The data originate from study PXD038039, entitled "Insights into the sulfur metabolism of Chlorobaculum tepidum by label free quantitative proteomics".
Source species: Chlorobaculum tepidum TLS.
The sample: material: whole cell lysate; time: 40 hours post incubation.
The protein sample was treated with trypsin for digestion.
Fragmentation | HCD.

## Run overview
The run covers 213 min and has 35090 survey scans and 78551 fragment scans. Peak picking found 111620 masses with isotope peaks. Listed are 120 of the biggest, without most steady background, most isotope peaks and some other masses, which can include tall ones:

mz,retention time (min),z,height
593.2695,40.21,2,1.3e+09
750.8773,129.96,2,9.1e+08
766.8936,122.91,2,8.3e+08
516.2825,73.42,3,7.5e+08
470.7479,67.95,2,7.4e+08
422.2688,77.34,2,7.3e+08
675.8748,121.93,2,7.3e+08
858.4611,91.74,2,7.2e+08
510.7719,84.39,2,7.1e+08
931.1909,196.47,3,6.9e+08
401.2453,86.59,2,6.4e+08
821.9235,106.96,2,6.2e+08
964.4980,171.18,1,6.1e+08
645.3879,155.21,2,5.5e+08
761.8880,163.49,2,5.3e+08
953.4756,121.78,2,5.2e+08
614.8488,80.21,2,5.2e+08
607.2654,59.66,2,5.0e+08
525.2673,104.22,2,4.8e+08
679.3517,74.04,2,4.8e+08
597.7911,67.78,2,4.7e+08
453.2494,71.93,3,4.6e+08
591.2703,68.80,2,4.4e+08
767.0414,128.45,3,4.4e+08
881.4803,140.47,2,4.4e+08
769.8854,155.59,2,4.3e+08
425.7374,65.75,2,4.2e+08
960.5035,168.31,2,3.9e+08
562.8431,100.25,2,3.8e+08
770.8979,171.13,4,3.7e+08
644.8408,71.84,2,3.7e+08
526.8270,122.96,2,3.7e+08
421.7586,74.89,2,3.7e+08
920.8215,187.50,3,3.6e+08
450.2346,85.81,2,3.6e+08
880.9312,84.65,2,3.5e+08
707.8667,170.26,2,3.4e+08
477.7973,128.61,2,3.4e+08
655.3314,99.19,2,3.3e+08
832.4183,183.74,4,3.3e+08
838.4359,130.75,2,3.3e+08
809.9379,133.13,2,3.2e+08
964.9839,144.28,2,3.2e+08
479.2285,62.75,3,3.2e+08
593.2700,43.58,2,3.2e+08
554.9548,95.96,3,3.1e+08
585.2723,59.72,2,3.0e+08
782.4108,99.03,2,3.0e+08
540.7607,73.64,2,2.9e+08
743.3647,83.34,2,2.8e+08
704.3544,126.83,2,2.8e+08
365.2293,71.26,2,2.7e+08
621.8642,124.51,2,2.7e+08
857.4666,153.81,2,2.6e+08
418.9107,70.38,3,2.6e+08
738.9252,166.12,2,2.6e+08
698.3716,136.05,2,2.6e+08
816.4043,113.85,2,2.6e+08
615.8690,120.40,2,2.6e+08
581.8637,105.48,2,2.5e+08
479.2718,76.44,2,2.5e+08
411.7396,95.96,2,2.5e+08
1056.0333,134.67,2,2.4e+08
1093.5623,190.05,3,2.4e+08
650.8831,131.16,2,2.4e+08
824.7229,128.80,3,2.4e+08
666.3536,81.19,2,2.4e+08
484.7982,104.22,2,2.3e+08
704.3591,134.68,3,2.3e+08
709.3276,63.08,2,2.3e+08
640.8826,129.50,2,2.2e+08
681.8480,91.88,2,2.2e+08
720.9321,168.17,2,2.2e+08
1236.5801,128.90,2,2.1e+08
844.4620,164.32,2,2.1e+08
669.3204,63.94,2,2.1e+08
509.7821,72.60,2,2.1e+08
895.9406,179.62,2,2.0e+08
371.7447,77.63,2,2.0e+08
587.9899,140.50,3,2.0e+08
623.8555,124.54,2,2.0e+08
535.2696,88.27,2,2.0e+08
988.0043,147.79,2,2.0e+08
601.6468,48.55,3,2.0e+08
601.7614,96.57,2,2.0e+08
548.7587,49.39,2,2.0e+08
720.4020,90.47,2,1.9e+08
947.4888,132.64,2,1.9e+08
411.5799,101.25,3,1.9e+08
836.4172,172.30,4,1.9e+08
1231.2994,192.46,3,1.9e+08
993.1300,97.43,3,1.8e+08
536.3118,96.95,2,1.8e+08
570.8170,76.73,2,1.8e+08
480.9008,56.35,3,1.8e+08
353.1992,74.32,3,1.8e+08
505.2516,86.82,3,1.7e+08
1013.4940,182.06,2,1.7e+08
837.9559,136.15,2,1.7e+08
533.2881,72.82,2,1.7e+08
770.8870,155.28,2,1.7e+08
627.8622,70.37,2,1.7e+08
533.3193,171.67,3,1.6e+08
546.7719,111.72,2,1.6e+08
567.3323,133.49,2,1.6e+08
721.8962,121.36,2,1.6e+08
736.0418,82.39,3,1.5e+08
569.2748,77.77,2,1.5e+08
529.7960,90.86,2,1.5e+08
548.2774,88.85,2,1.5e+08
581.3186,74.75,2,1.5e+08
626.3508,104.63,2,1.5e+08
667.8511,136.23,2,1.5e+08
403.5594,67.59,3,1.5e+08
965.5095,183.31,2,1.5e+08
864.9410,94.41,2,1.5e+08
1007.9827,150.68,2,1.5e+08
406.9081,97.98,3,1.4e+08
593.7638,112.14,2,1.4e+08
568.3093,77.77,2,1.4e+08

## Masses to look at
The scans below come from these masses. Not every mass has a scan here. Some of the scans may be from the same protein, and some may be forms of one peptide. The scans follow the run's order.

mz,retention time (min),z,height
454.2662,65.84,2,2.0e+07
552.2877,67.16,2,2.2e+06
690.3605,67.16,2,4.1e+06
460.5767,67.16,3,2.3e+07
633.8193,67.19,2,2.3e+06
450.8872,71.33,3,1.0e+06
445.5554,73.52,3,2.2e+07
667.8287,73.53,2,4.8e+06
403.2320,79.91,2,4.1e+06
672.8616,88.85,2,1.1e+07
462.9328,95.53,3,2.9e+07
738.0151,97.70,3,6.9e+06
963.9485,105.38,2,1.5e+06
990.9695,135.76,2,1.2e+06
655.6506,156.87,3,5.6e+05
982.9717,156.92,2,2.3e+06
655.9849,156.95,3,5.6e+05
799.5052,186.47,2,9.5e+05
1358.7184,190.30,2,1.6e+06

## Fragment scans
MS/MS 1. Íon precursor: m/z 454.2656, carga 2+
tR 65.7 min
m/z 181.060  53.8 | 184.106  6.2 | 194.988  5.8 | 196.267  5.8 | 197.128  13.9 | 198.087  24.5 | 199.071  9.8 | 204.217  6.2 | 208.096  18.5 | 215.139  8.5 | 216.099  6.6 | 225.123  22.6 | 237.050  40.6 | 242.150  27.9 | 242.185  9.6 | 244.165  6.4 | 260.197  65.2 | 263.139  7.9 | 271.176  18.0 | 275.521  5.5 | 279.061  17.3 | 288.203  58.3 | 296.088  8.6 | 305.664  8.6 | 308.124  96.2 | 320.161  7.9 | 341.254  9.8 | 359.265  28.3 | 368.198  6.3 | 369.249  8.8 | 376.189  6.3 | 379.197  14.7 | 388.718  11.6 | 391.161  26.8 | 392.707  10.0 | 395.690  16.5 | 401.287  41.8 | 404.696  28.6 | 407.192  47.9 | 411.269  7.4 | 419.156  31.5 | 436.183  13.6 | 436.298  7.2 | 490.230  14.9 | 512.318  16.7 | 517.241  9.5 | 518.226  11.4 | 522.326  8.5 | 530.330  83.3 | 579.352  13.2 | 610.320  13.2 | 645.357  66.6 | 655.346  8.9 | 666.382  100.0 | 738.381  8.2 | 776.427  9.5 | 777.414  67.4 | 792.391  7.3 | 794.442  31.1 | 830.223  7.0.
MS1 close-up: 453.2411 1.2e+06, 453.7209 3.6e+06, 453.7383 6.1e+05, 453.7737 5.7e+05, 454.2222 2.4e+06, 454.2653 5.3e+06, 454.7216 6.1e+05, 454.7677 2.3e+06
Ions assigned: {"y2": 260.197, "y3": 359.265, "y4": 522.326, "y5": 579.352, "y6": 666.382, "y7": 794.442, "b2": 242.150, "y2-H2O": 242.185, "y3-H2O": 341.254, "y7-H2O": 776.427, "y7-NH3": 777.414, "y7-H2O 2+": 388.718, "b2-NH3": 225.123, "int. SGY": 308.124, "int. GYV": 320.161, "int. SGYV": 407.192, "int. QSGY": 436.183}
Candidates: {"IQSGYVLK": "very high"}
Further peaks fit a co-eluting peptide: NM(+15.99)DEILR [z=2] - y2 288.203, y3 401.287, y4 530.330, y5 645.357, y6 792.391

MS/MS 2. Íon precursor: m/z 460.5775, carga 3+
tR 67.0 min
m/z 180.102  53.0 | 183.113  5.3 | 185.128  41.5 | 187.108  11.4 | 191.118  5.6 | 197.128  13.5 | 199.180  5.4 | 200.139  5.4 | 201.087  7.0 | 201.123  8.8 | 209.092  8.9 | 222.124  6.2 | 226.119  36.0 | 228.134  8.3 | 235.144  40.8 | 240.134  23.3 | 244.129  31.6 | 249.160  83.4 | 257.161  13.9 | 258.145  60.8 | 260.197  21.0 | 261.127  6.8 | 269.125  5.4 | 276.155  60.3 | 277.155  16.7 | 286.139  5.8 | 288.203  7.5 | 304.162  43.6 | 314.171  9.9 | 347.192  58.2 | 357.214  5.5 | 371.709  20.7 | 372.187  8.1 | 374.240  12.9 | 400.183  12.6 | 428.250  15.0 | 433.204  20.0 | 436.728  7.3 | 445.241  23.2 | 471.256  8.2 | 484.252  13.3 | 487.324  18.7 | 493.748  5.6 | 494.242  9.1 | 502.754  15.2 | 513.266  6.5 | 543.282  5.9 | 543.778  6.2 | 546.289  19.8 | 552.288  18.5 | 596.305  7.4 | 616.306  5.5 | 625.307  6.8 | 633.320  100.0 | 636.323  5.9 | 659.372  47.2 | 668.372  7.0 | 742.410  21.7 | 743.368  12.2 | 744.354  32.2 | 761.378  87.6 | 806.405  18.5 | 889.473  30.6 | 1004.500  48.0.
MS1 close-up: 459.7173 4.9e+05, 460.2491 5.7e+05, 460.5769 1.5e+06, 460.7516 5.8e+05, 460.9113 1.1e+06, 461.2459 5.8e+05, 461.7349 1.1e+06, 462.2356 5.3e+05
Ions assigned: {"y2": 304.162, "y3": 433.204, "y4": 546.289, "y5": 633.320, "y6": 761.378, "y7": 889.473, "y7 2+": 445.241, "y8": 1004.500, "y8 2+": 502.754, "y9 2+": 552.288, "b2": 277.155, "y6-H2O": 743.368, "y6-NH3": 744.354, "y6-H2O 2+": 372.187, "y7-NH3 2+": 436.728, "y8-H2O 2+": 493.748, "y8-NH3 2+": 494.242, "y9-H2O 2+": 543.282, "y9-NH3 2+": 543.778, "y10-NH3 2+": 625.307, "a2": 249.160, "int. SL-H2O": 183.113, "int. SL": 201.123, "int. DK": 244.129, "int. KQ": 257.161, "int. VDKQ": 471.256}
Candidates: {"LYVDKQSLEER": "very high"}

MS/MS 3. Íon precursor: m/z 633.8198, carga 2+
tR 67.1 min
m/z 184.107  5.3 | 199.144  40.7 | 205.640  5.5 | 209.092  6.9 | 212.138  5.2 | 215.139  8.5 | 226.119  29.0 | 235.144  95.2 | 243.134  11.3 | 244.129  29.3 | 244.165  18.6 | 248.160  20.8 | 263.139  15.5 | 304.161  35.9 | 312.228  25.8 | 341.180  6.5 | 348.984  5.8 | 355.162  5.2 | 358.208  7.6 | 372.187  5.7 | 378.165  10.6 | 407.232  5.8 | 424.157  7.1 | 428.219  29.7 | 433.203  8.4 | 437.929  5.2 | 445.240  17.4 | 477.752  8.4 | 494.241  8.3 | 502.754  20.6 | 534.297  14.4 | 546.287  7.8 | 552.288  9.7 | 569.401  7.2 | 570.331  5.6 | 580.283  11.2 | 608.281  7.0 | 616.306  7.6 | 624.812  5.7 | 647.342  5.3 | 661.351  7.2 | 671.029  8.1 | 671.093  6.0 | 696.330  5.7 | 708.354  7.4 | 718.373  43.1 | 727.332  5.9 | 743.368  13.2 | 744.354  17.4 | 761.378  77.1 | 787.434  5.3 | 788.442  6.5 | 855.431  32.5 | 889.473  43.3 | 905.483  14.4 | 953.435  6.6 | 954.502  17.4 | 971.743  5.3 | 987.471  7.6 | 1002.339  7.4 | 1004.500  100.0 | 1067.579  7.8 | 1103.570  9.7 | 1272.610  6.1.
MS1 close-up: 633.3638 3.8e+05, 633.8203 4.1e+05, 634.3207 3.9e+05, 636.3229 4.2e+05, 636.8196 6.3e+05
Relative to scan 2, this peptide measures about 113.09 Da lighter. The two peak together, so the shorter may have broken off the longer in the ion source. The peaks in common include scan 2's y3, y4, y6, y7, y7 2+, y8, y8 2+ and y9 2+.
Ions assigned: {"y2": 304.161, "y3": 433.203, "y4": 546.287, "y6": 761.378, "y7": 889.473, "y7 2+": 445.240, "y8": 1004.500, "y8 2+": 502.754, "y9": 1103.570, "y9 2+": 552.288, "b2": 263.139, "b3": 378.165, "y6-H2O": 743.368, "y6-NH3": 744.354, "y6-H2O 2+": 372.187, "y8-NH3": 987.471, "y8-NH3 2+": 494.241, "b5-H2O": 616.306, "a2": 235.144, "prec-H2O 2+": 624.812, "int. LE-CO": 215.139, "int. LE": 243.134, "int. DK": 244.129}
Candidates: {"YVDKQSLEER": "very high"}

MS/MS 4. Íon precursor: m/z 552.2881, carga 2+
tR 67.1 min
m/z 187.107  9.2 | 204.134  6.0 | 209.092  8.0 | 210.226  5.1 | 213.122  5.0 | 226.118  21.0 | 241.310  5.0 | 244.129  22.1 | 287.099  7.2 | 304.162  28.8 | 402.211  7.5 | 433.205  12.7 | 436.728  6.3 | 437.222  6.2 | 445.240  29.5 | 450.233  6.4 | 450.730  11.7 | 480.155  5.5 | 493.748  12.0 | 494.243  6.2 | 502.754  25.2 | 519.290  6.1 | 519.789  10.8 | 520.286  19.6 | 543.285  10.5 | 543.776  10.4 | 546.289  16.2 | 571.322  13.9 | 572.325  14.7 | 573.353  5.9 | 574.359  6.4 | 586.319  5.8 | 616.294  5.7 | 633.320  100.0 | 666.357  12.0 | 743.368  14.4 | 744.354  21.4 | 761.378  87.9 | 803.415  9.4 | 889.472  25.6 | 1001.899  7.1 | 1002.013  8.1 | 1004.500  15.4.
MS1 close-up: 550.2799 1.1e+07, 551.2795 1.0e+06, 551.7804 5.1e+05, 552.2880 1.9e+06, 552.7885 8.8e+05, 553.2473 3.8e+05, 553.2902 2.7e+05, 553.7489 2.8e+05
Against scan 3, the neutral mass is about 163.06 Da lighter. Recurring here: that scan's y2, y3, y4, y6, y7, y7 2+, y8 and y8 2+.
Ions assigned: {"y2": 304.162, "y3": 433.205, "y4": 546.289, "y5": 633.320, "y6": 761.378, "y7": 889.472, "y7 2+": 445.240, "y8": 1004.500, "y8 2+": 502.754, "y5-NH3": 616.294, "y6-H2O": 743.368, "y6-NH3": 744.354, "y7-NH3 2+": 436.728, "y8-H2O 2+": 493.748, "y8-NH3 2+": 494.243, "a2": 187.107, "prec-H2O 2+": 543.285, "prec-NH3 2+": 543.776, "int. DK": 244.129}
Candidates: {"VDKQSLEER": "very high"}

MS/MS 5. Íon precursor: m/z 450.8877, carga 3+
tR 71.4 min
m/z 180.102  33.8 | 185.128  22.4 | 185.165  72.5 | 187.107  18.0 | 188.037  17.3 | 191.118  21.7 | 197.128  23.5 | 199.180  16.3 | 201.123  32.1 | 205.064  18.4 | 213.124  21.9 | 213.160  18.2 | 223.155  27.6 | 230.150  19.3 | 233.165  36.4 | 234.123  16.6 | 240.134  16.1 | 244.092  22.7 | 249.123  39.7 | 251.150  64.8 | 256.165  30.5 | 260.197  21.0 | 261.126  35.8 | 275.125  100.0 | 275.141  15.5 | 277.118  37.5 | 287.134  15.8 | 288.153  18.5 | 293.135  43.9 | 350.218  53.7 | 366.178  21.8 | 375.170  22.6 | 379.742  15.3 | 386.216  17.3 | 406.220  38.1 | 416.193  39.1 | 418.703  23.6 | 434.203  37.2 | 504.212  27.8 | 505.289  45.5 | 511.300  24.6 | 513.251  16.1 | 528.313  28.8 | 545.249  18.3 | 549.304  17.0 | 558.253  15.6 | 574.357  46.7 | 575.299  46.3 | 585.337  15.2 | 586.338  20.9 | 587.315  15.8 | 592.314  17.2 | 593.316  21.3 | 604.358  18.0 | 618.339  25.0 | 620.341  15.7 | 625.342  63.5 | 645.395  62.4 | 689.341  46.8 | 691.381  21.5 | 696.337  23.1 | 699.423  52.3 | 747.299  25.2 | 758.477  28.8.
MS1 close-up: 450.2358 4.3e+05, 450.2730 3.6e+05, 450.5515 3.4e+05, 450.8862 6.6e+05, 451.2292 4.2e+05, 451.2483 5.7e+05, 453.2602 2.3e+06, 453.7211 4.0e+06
Ions assigned: {"y2": 293.135, "y3": 406.220, "y4": 505.289, "y5": 604.358, "b2": 261.126, "b3": 375.170, "b4": 504.212, "b6": 747.299, "y2-H2O": 275.125, "b2-CH4SO": 197.128}
Candidates: {"LM(+15.99)NEQDVVIHH": "high"}

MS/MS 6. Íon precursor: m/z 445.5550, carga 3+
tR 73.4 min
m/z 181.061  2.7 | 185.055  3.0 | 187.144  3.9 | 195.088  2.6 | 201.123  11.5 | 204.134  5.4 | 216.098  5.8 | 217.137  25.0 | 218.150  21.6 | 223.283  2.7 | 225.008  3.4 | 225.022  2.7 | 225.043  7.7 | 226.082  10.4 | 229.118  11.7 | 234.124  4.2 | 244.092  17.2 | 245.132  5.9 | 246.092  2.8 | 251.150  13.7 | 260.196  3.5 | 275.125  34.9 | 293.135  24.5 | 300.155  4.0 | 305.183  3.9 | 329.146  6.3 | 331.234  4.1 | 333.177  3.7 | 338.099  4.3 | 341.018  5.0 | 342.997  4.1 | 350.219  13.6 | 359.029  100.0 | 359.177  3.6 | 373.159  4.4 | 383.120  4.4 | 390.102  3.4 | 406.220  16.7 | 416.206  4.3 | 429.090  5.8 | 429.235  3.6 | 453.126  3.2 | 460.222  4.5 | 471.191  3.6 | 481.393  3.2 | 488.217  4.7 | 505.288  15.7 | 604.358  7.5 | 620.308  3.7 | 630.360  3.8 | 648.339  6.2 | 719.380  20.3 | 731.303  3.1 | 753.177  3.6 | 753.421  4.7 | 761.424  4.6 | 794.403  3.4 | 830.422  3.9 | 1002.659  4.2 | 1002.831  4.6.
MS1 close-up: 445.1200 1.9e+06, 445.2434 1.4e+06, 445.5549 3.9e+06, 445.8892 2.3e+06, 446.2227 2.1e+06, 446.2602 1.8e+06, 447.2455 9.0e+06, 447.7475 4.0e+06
Compared with scan 5, the neutral mass is about 16.00 Da lighter. Shared peaks include scan 5's y2, y3, y4 and y5. Moved by the same mass: that scan's b2 to 245.132, b3 to 359.177, b4 to 488.217, b6 to 731.303.
Ions assigned: {"y2": 293.135, "y3": 406.220, "y4": 505.288, "y5": 604.358, "y6": 719.380, "b2": 245.132, "b3": 359.177, "b4": 488.217, "b6": 731.303, "y2-H2O": 275.125, "y7-NH3": 830.422, "b4-NH3": 471.191, "a2": 217.137, "a4": 460.222, "int. VIH": 350.219}
Candidates: {"LMNEQDVVIHH": "very high"}

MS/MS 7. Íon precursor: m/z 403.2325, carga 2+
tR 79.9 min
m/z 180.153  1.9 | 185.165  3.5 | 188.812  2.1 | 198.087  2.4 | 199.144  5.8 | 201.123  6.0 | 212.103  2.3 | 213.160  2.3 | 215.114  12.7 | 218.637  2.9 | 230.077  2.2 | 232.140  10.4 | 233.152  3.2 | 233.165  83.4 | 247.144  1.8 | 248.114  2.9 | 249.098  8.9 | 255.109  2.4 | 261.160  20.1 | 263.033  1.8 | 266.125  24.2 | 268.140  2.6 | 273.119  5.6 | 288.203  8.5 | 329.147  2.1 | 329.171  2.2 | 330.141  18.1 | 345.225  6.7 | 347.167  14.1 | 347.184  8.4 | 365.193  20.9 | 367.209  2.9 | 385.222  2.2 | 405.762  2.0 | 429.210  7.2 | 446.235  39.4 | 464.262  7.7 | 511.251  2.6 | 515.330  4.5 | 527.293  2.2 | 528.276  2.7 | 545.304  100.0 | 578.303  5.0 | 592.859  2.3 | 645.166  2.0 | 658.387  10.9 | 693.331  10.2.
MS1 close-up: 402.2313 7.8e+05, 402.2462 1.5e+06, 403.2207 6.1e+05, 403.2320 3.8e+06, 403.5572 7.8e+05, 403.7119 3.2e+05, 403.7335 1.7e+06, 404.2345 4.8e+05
Ions assigned: {"y3": 347.167, "y4": 446.235, "y5": 545.304, "y6": 658.387, "b2": 261.160, "y2-NH3": 273.119, "y3-NH3": 330.141, "y4-NH3": 429.210, "y5-H2O": 527.293, "y5-NH3": 528.276, "a2": 233.165, "int. IV-CO": 185.165, "int. VV": 199.144, "int. IV": 213.160}
Candidates: {"FIVVGDR": "very high"}

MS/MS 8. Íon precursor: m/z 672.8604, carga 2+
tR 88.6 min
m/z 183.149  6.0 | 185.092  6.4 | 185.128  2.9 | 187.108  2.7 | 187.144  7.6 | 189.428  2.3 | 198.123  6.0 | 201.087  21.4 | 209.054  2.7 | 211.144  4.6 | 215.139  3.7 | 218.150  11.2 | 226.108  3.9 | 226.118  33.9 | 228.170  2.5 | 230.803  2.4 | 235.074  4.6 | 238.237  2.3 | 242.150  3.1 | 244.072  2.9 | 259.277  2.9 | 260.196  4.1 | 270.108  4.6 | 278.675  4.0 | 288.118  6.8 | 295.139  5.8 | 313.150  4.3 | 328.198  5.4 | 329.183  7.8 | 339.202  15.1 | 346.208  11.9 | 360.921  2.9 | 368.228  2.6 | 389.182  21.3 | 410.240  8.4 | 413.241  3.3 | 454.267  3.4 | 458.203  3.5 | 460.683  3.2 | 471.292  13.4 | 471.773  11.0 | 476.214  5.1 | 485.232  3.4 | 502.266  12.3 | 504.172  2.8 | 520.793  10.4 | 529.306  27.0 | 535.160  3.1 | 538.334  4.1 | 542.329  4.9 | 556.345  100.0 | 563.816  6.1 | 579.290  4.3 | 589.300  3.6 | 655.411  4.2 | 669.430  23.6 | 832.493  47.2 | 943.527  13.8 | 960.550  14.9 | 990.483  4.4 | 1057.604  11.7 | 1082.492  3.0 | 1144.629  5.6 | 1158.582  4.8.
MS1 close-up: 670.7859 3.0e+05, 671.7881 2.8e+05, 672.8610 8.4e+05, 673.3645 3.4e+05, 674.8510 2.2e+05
Ions assigned: {"y2": 218.150, "y3": 346.208, "y5": 556.345, "y6": 669.430, "y7": 832.493, "y8": 960.550, "y9": 1057.604, "y9 2+": 529.306, "y10": 1144.629, "b2": 201.087, "b3": 288.118, "y3-H2O": 328.198, "y3-NH3": 329.183, "y8-NH3": 943.527, "y9-NH3 2+": 520.793, "y10-H2O 2+": 563.816, "b3-H2O": 270.108, "int. IP-CO": 183.149, "int. SP": 185.092, "int. PQ-CO": 198.123, "int. IP": 211.144, "int. PQ": 226.118, "int. LQ": 242.150, "int. SPQ-H2O": 295.139, "int. SPQ": 313.150, "int. PLQ": 339.202, "int. PQY": 389.182, "int. PLQA": 410.240, "int. SPQY": 476.214, "int. PQYI": 502.266}
Candidates: {"AESPQYIPLQAK": "very high"}

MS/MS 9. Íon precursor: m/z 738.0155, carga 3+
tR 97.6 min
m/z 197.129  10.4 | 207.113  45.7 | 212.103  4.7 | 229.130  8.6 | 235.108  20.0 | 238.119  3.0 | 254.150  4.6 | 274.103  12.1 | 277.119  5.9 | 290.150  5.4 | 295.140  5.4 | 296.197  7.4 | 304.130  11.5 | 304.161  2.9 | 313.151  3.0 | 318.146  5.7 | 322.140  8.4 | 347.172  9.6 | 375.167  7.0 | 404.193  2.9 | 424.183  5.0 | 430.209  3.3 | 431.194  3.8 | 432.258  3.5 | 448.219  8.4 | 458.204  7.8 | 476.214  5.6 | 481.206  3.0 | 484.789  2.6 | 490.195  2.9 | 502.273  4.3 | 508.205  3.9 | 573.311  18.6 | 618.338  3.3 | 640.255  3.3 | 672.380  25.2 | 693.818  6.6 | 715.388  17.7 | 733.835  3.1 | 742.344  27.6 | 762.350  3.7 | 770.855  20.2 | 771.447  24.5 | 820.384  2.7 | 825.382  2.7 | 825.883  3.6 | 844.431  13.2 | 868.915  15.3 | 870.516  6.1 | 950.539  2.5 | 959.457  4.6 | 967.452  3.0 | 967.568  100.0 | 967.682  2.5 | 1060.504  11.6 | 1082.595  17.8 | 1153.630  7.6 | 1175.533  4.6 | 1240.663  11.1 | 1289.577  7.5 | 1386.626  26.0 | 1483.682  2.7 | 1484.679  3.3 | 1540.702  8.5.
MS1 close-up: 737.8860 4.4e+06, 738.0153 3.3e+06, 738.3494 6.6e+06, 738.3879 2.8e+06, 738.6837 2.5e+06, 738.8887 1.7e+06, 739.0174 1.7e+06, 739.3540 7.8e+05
Ions assigned: {"y2": 304.161, "y3": 432.258, "y4": 618.338, "y5": 715.388, "y6": 844.431, "y7": 959.457, "y8": 1060.504, "y9": 1175.533, "y10": 1289.577, "y11": 1386.626, "y11 2+": 693.818, "y12": 1483.682, "y12 2+": 742.344, "y13": 1540.702, "y13 2+": 770.855, "y14 2+": 820.384, "y15 2+": 868.915, "b4": 313.151, "b5": 476.214, "y12-NH3 2+": 733.835, "b3-H2O": 238.119, "b4-H2O": 295.140, "b5-H2O": 458.204, "a5": 448.219, "int. GPG": 212.103, "int. PVG": 254.150, "int. PGY": 318.146, "int. GPGY": 375.167, "int. PPND": 424.183, "int. PPNDTD": 640.255, "y12 13C": 1484.679}
Candidates: {"TGPGYPVGPPNDTDEPWKER": "very high"}
Further peaks fit a co-eluting peptide: SFSADPVVVAQQAR [z=2] - b2 235.108, b3 322.140, y4 502.273, b5 508.205, y5 573.311, y6 672.380, y7 771.447, y8 870.516, y9 967.568, y10 1082.595, y11 1153.630, y12 1240.663

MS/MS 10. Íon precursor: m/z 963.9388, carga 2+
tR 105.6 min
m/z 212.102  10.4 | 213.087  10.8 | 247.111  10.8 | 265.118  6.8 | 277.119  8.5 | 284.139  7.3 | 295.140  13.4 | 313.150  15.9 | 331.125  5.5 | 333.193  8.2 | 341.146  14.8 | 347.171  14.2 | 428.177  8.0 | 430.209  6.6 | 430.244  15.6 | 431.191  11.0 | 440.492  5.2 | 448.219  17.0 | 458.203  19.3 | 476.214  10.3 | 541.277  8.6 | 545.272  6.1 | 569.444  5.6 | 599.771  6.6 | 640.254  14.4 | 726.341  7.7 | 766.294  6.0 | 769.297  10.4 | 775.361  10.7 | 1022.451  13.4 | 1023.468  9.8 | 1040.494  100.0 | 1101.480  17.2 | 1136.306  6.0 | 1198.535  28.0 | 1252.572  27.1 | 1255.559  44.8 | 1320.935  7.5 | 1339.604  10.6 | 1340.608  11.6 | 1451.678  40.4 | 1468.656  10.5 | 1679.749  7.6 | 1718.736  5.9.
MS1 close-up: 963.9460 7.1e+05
Compared with scan 9, the neutral mass is about 285.16 Da lighter. Shared peaks include scan 9's b4 and b5. Shifted by that mass, divided by the ion's charge: that scan's y11 to 1101.480 (y9 here), y12 to 1198.535 (y10 here), y12 2+ to 599.771 (y10 2+ here), y13 to 1255.559 (y11 here), y15 2+ to 726.341 (y13 2+ here).
Ions assigned: {"y2": 333.193, "y3": 430.244, "y6": 775.361, "y9": 1101.480, "y10": 1198.535, "y10 2+": 599.771, "y11": 1255.559, "y13": 1451.678, "y13 2+": 726.341, "b4": 313.150, "b5": 476.214, "y4-H2O": 541.277, "b4-H2O": 295.140, "b5-H2O": 458.203, "a5": 448.219, "int. GPG": 212.102, "int. NDT": 331.125, "int. PNDT": 428.177, "int. PPNDTD": 640.254}
Candidates: {"TGPGYPVGPPNDTDEPWK": "high"}

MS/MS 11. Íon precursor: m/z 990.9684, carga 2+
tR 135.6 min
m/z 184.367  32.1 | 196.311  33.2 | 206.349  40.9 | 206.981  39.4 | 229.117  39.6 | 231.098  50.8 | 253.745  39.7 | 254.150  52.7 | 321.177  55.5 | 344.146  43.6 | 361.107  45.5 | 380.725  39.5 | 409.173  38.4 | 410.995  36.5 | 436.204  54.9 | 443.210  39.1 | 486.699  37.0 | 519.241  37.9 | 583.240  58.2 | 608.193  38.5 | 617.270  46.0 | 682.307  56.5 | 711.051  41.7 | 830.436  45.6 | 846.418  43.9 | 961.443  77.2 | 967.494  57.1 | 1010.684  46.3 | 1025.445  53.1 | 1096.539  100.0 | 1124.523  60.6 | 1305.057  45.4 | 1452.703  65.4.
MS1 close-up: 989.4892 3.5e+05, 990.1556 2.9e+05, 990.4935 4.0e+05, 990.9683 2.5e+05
Ions assigned: {"y3": 321.177, "y4": 436.204, "y5": 583.240, "y6": 682.307, "y9": 1025.445, "y10": 1124.523, "y5-CH4SO": 519.241, "y8-CH4SO": 846.418, "y9-CH4SO": 961.443, "b3-H2O": 254.150, "int. DDL": 344.146, "int. VDVE": 443.210}
Candidates: {"GLTEDDLLVDVEVM(+15.99)DSSK": "high"}

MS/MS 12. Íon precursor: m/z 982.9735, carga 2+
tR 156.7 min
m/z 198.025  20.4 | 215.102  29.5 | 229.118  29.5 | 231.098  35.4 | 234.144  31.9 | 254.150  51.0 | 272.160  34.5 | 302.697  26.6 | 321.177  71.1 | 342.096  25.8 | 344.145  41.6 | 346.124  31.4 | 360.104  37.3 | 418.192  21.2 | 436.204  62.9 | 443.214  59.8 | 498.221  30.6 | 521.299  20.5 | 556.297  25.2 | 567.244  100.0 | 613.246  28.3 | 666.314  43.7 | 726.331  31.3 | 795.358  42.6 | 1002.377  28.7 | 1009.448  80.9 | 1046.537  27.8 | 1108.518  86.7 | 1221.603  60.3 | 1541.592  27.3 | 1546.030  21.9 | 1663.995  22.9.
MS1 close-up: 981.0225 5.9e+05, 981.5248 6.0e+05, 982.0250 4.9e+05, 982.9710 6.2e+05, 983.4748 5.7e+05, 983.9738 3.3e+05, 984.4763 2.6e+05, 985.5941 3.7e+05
Against scan 11, this peptide measures about 15.99 Da lighter. Recurring here: that scan's y3 and y4. Moved by the same mass: that scan's y5 to 567.244, y6 to 666.314, y9 to 1009.448, y10 to 1108.518.
Ions assigned: {"y2": 234.144, "y3": 321.177, "y4": 436.204, "y5": 567.244, "y6": 666.314, "y7": 795.358, "y9": 1009.448, "y10": 1108.518, "y11": 1221.603, "b3": 272.160, "y4-H2O": 418.192, "b3-H2O": 254.150, "b5-H2O": 498.221, "b6-H2O": 613.246, "b7-H2O": 726.331, "int. VD": 215.102, "int. DL": 229.118, "int. TE": 231.098, "int. EDD-H2O": 342.096, "int. DDL": 344.145, "int. TED": 346.124, "int. EDD": 360.104, "int. VDVE": 443.214}
Candidates: {"GLTEDDLLVDVEVMDSSK": "very high"}

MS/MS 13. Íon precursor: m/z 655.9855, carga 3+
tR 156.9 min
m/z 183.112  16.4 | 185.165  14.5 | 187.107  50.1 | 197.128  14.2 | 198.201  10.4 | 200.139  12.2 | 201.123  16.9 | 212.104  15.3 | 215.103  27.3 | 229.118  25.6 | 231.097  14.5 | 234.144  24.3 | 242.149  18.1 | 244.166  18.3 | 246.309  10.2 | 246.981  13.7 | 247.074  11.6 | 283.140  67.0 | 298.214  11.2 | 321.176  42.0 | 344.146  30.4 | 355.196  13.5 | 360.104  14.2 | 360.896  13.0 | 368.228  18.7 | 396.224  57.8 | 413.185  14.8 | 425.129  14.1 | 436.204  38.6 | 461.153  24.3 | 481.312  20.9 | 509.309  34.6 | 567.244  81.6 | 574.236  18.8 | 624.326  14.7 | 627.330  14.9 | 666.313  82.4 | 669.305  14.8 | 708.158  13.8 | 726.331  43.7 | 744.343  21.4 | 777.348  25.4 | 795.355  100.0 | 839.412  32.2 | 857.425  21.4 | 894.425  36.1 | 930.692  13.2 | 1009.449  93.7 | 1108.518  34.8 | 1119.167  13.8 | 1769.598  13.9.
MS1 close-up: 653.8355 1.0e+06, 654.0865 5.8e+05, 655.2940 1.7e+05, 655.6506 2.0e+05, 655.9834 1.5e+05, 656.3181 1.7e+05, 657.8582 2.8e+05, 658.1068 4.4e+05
Ions assigned: {"y2": 234.144, "y3": 321.176, "y4": 436.204, "y5": 567.244, "y6": 666.313, "y7": 795.355, "y8": 894.425, "y9": 1009.449, "y10": 1108.518, "b7": 744.343, "b8": 857.425, "y7-H2O": 777.348, "b7-H2O": 726.331, "b8-H2O": 839.412, "a3": 244.166, "int. VD-CO": 187.107, "int. DL-CO": 201.123, "int. VD": 215.103, "int. DL": 229.118, "int. TE": 231.097, "int. MD": 247.074, "int. DDL": 344.146, "int. EDD": 360.104, "int. TEDD": 461.153}
Candidates: {"GLTEDDLLVDVEVMDSSK as its M+1 isotope": "very high"}

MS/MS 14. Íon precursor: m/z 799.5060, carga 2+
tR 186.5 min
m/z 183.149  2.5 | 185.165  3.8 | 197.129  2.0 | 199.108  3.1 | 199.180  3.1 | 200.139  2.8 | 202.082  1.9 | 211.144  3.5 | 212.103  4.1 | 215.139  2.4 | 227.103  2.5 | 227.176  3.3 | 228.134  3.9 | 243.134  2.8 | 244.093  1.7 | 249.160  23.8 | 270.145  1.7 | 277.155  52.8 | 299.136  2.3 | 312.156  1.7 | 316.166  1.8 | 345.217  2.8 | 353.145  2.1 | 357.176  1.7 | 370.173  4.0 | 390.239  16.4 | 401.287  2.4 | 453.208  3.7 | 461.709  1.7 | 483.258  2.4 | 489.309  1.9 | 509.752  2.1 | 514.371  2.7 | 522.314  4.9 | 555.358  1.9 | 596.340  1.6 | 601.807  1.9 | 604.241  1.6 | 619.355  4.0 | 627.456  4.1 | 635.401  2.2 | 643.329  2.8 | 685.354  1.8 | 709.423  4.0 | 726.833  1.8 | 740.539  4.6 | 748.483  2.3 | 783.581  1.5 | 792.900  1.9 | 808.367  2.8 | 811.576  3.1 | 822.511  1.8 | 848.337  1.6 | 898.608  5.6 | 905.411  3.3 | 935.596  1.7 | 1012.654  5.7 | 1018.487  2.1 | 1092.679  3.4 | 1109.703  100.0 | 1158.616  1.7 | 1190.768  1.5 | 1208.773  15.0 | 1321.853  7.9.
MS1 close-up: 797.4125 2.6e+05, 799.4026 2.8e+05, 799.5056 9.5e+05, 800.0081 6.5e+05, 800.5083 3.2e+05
Ions assigned: {"y3": 401.287, "y4": 514.371, "y5": 627.456, "y6": 740.539, "y7": 811.576, "y8": 898.608, "y9": 1012.654, "y10": 1109.703, "y10 2+": 555.358, "y11": 1208.773, "y12": 1321.853, "b2": 277.155, "b3": 390.239, "b4": 489.309, "y10-NH3": 1092.679, "y11-H2O": 1190.768, "a2": 249.160, "int. VP": 197.129, "int. LI-CO": 199.180, "int. NS": 202.082, "int. PN": 212.103, "int. LI": 227.176, "int. PNS": 299.136, "int. PNSA": 370.173, "int. PNSAI": 483.258, "int. PNSAIL": 596.340}
Candidates: {"YLIVPNSAILLLIR": "very high"}

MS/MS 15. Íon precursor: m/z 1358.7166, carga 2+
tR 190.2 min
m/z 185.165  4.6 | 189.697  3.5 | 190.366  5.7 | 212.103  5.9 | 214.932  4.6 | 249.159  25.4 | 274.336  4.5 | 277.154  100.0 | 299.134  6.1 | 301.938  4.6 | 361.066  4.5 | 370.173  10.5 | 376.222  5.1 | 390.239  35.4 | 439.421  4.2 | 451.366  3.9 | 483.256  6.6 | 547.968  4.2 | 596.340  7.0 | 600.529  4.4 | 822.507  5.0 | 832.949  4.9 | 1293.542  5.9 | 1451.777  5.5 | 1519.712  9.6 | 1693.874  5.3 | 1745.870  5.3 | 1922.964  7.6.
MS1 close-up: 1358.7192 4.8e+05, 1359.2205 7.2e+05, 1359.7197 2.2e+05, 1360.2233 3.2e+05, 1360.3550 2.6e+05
Relative to scan 14, the neutral mass is about 1118.42 Da heavier. The peaks in common include that scan's b2 and b3. Shifted by that mass: scan 14's y3 to 1519.712 (y13 here), y5 to 1745.870 (y15 here).
Ions assigned: {"y11": 1293.542, "y13": 1519.712, "y15": 1745.870, "b2": 277.154, "b3": 390.239, "a2": 249.159, "int. PN": 212.103, "int. PNS": 299.134, "int. PNSA": 370.173, "int. PNSAI": 483.256, "int. PNSAIL": 596.340}
Candidates: {"YLIVPNSAILLLIREDDDLEDSLS": "low"}

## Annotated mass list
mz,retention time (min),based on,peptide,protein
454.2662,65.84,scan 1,IQSGYVLK,groES-2
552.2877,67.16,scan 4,VDKQSLEER,dsrF
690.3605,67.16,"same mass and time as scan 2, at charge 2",LYVDKQSLEER,dsrF
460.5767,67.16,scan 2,LYVDKQSLEER,dsrF
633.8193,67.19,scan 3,YVDKQSLEER,dsrF
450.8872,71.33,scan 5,LM(+15.99)NEQDVVIHH,dsrF
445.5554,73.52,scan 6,LMNEQDVVIHH,dsrF
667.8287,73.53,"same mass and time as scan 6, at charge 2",LMNEQDVVIHH,dsrF
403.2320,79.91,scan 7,FIVVGDR,groES-2
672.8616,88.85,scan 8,AESPQYIPLQAK,groES-2
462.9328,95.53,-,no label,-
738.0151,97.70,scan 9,TGPGYPVGPPNDTDEPWKER,groES-2
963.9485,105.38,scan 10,TGPGYPVGPPNDTDEPWK,groES-2
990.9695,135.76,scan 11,GLTEDDLLVDVEVM(+15.99)DSSK,dsrF
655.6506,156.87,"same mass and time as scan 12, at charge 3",GLTEDDLLVDVEVMDSSK,dsrF
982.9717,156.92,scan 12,GLTEDDLLVDVEVMDSSK,dsrF
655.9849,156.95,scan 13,GLTEDDLLVDVEVMDSSK as its M+1 isotope,dsrF
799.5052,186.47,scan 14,YLIVPNSAILLLIR,groES-2
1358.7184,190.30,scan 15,YLIVPNSAILLLIREDDDLEDSLS (uncertain),"groES-2, if the peptide is right"

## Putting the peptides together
- Scans 1, 7, 8, 9, 10 and 14: 6 peptides of Chaperonin, 10 kDa (groES-2, Q8KEW3). These scans cover residues 13-19, 47-86 and 108-121 of its 131 residues. Scan 15 may belong here too.
- Scans 2, 3, 4, 5, 6, 11, 12 and 13: 5 peptides of DsrF protein (dsrF, Q8KE36). These scans cover residues 82-110 and 114-124 of its 124 residues.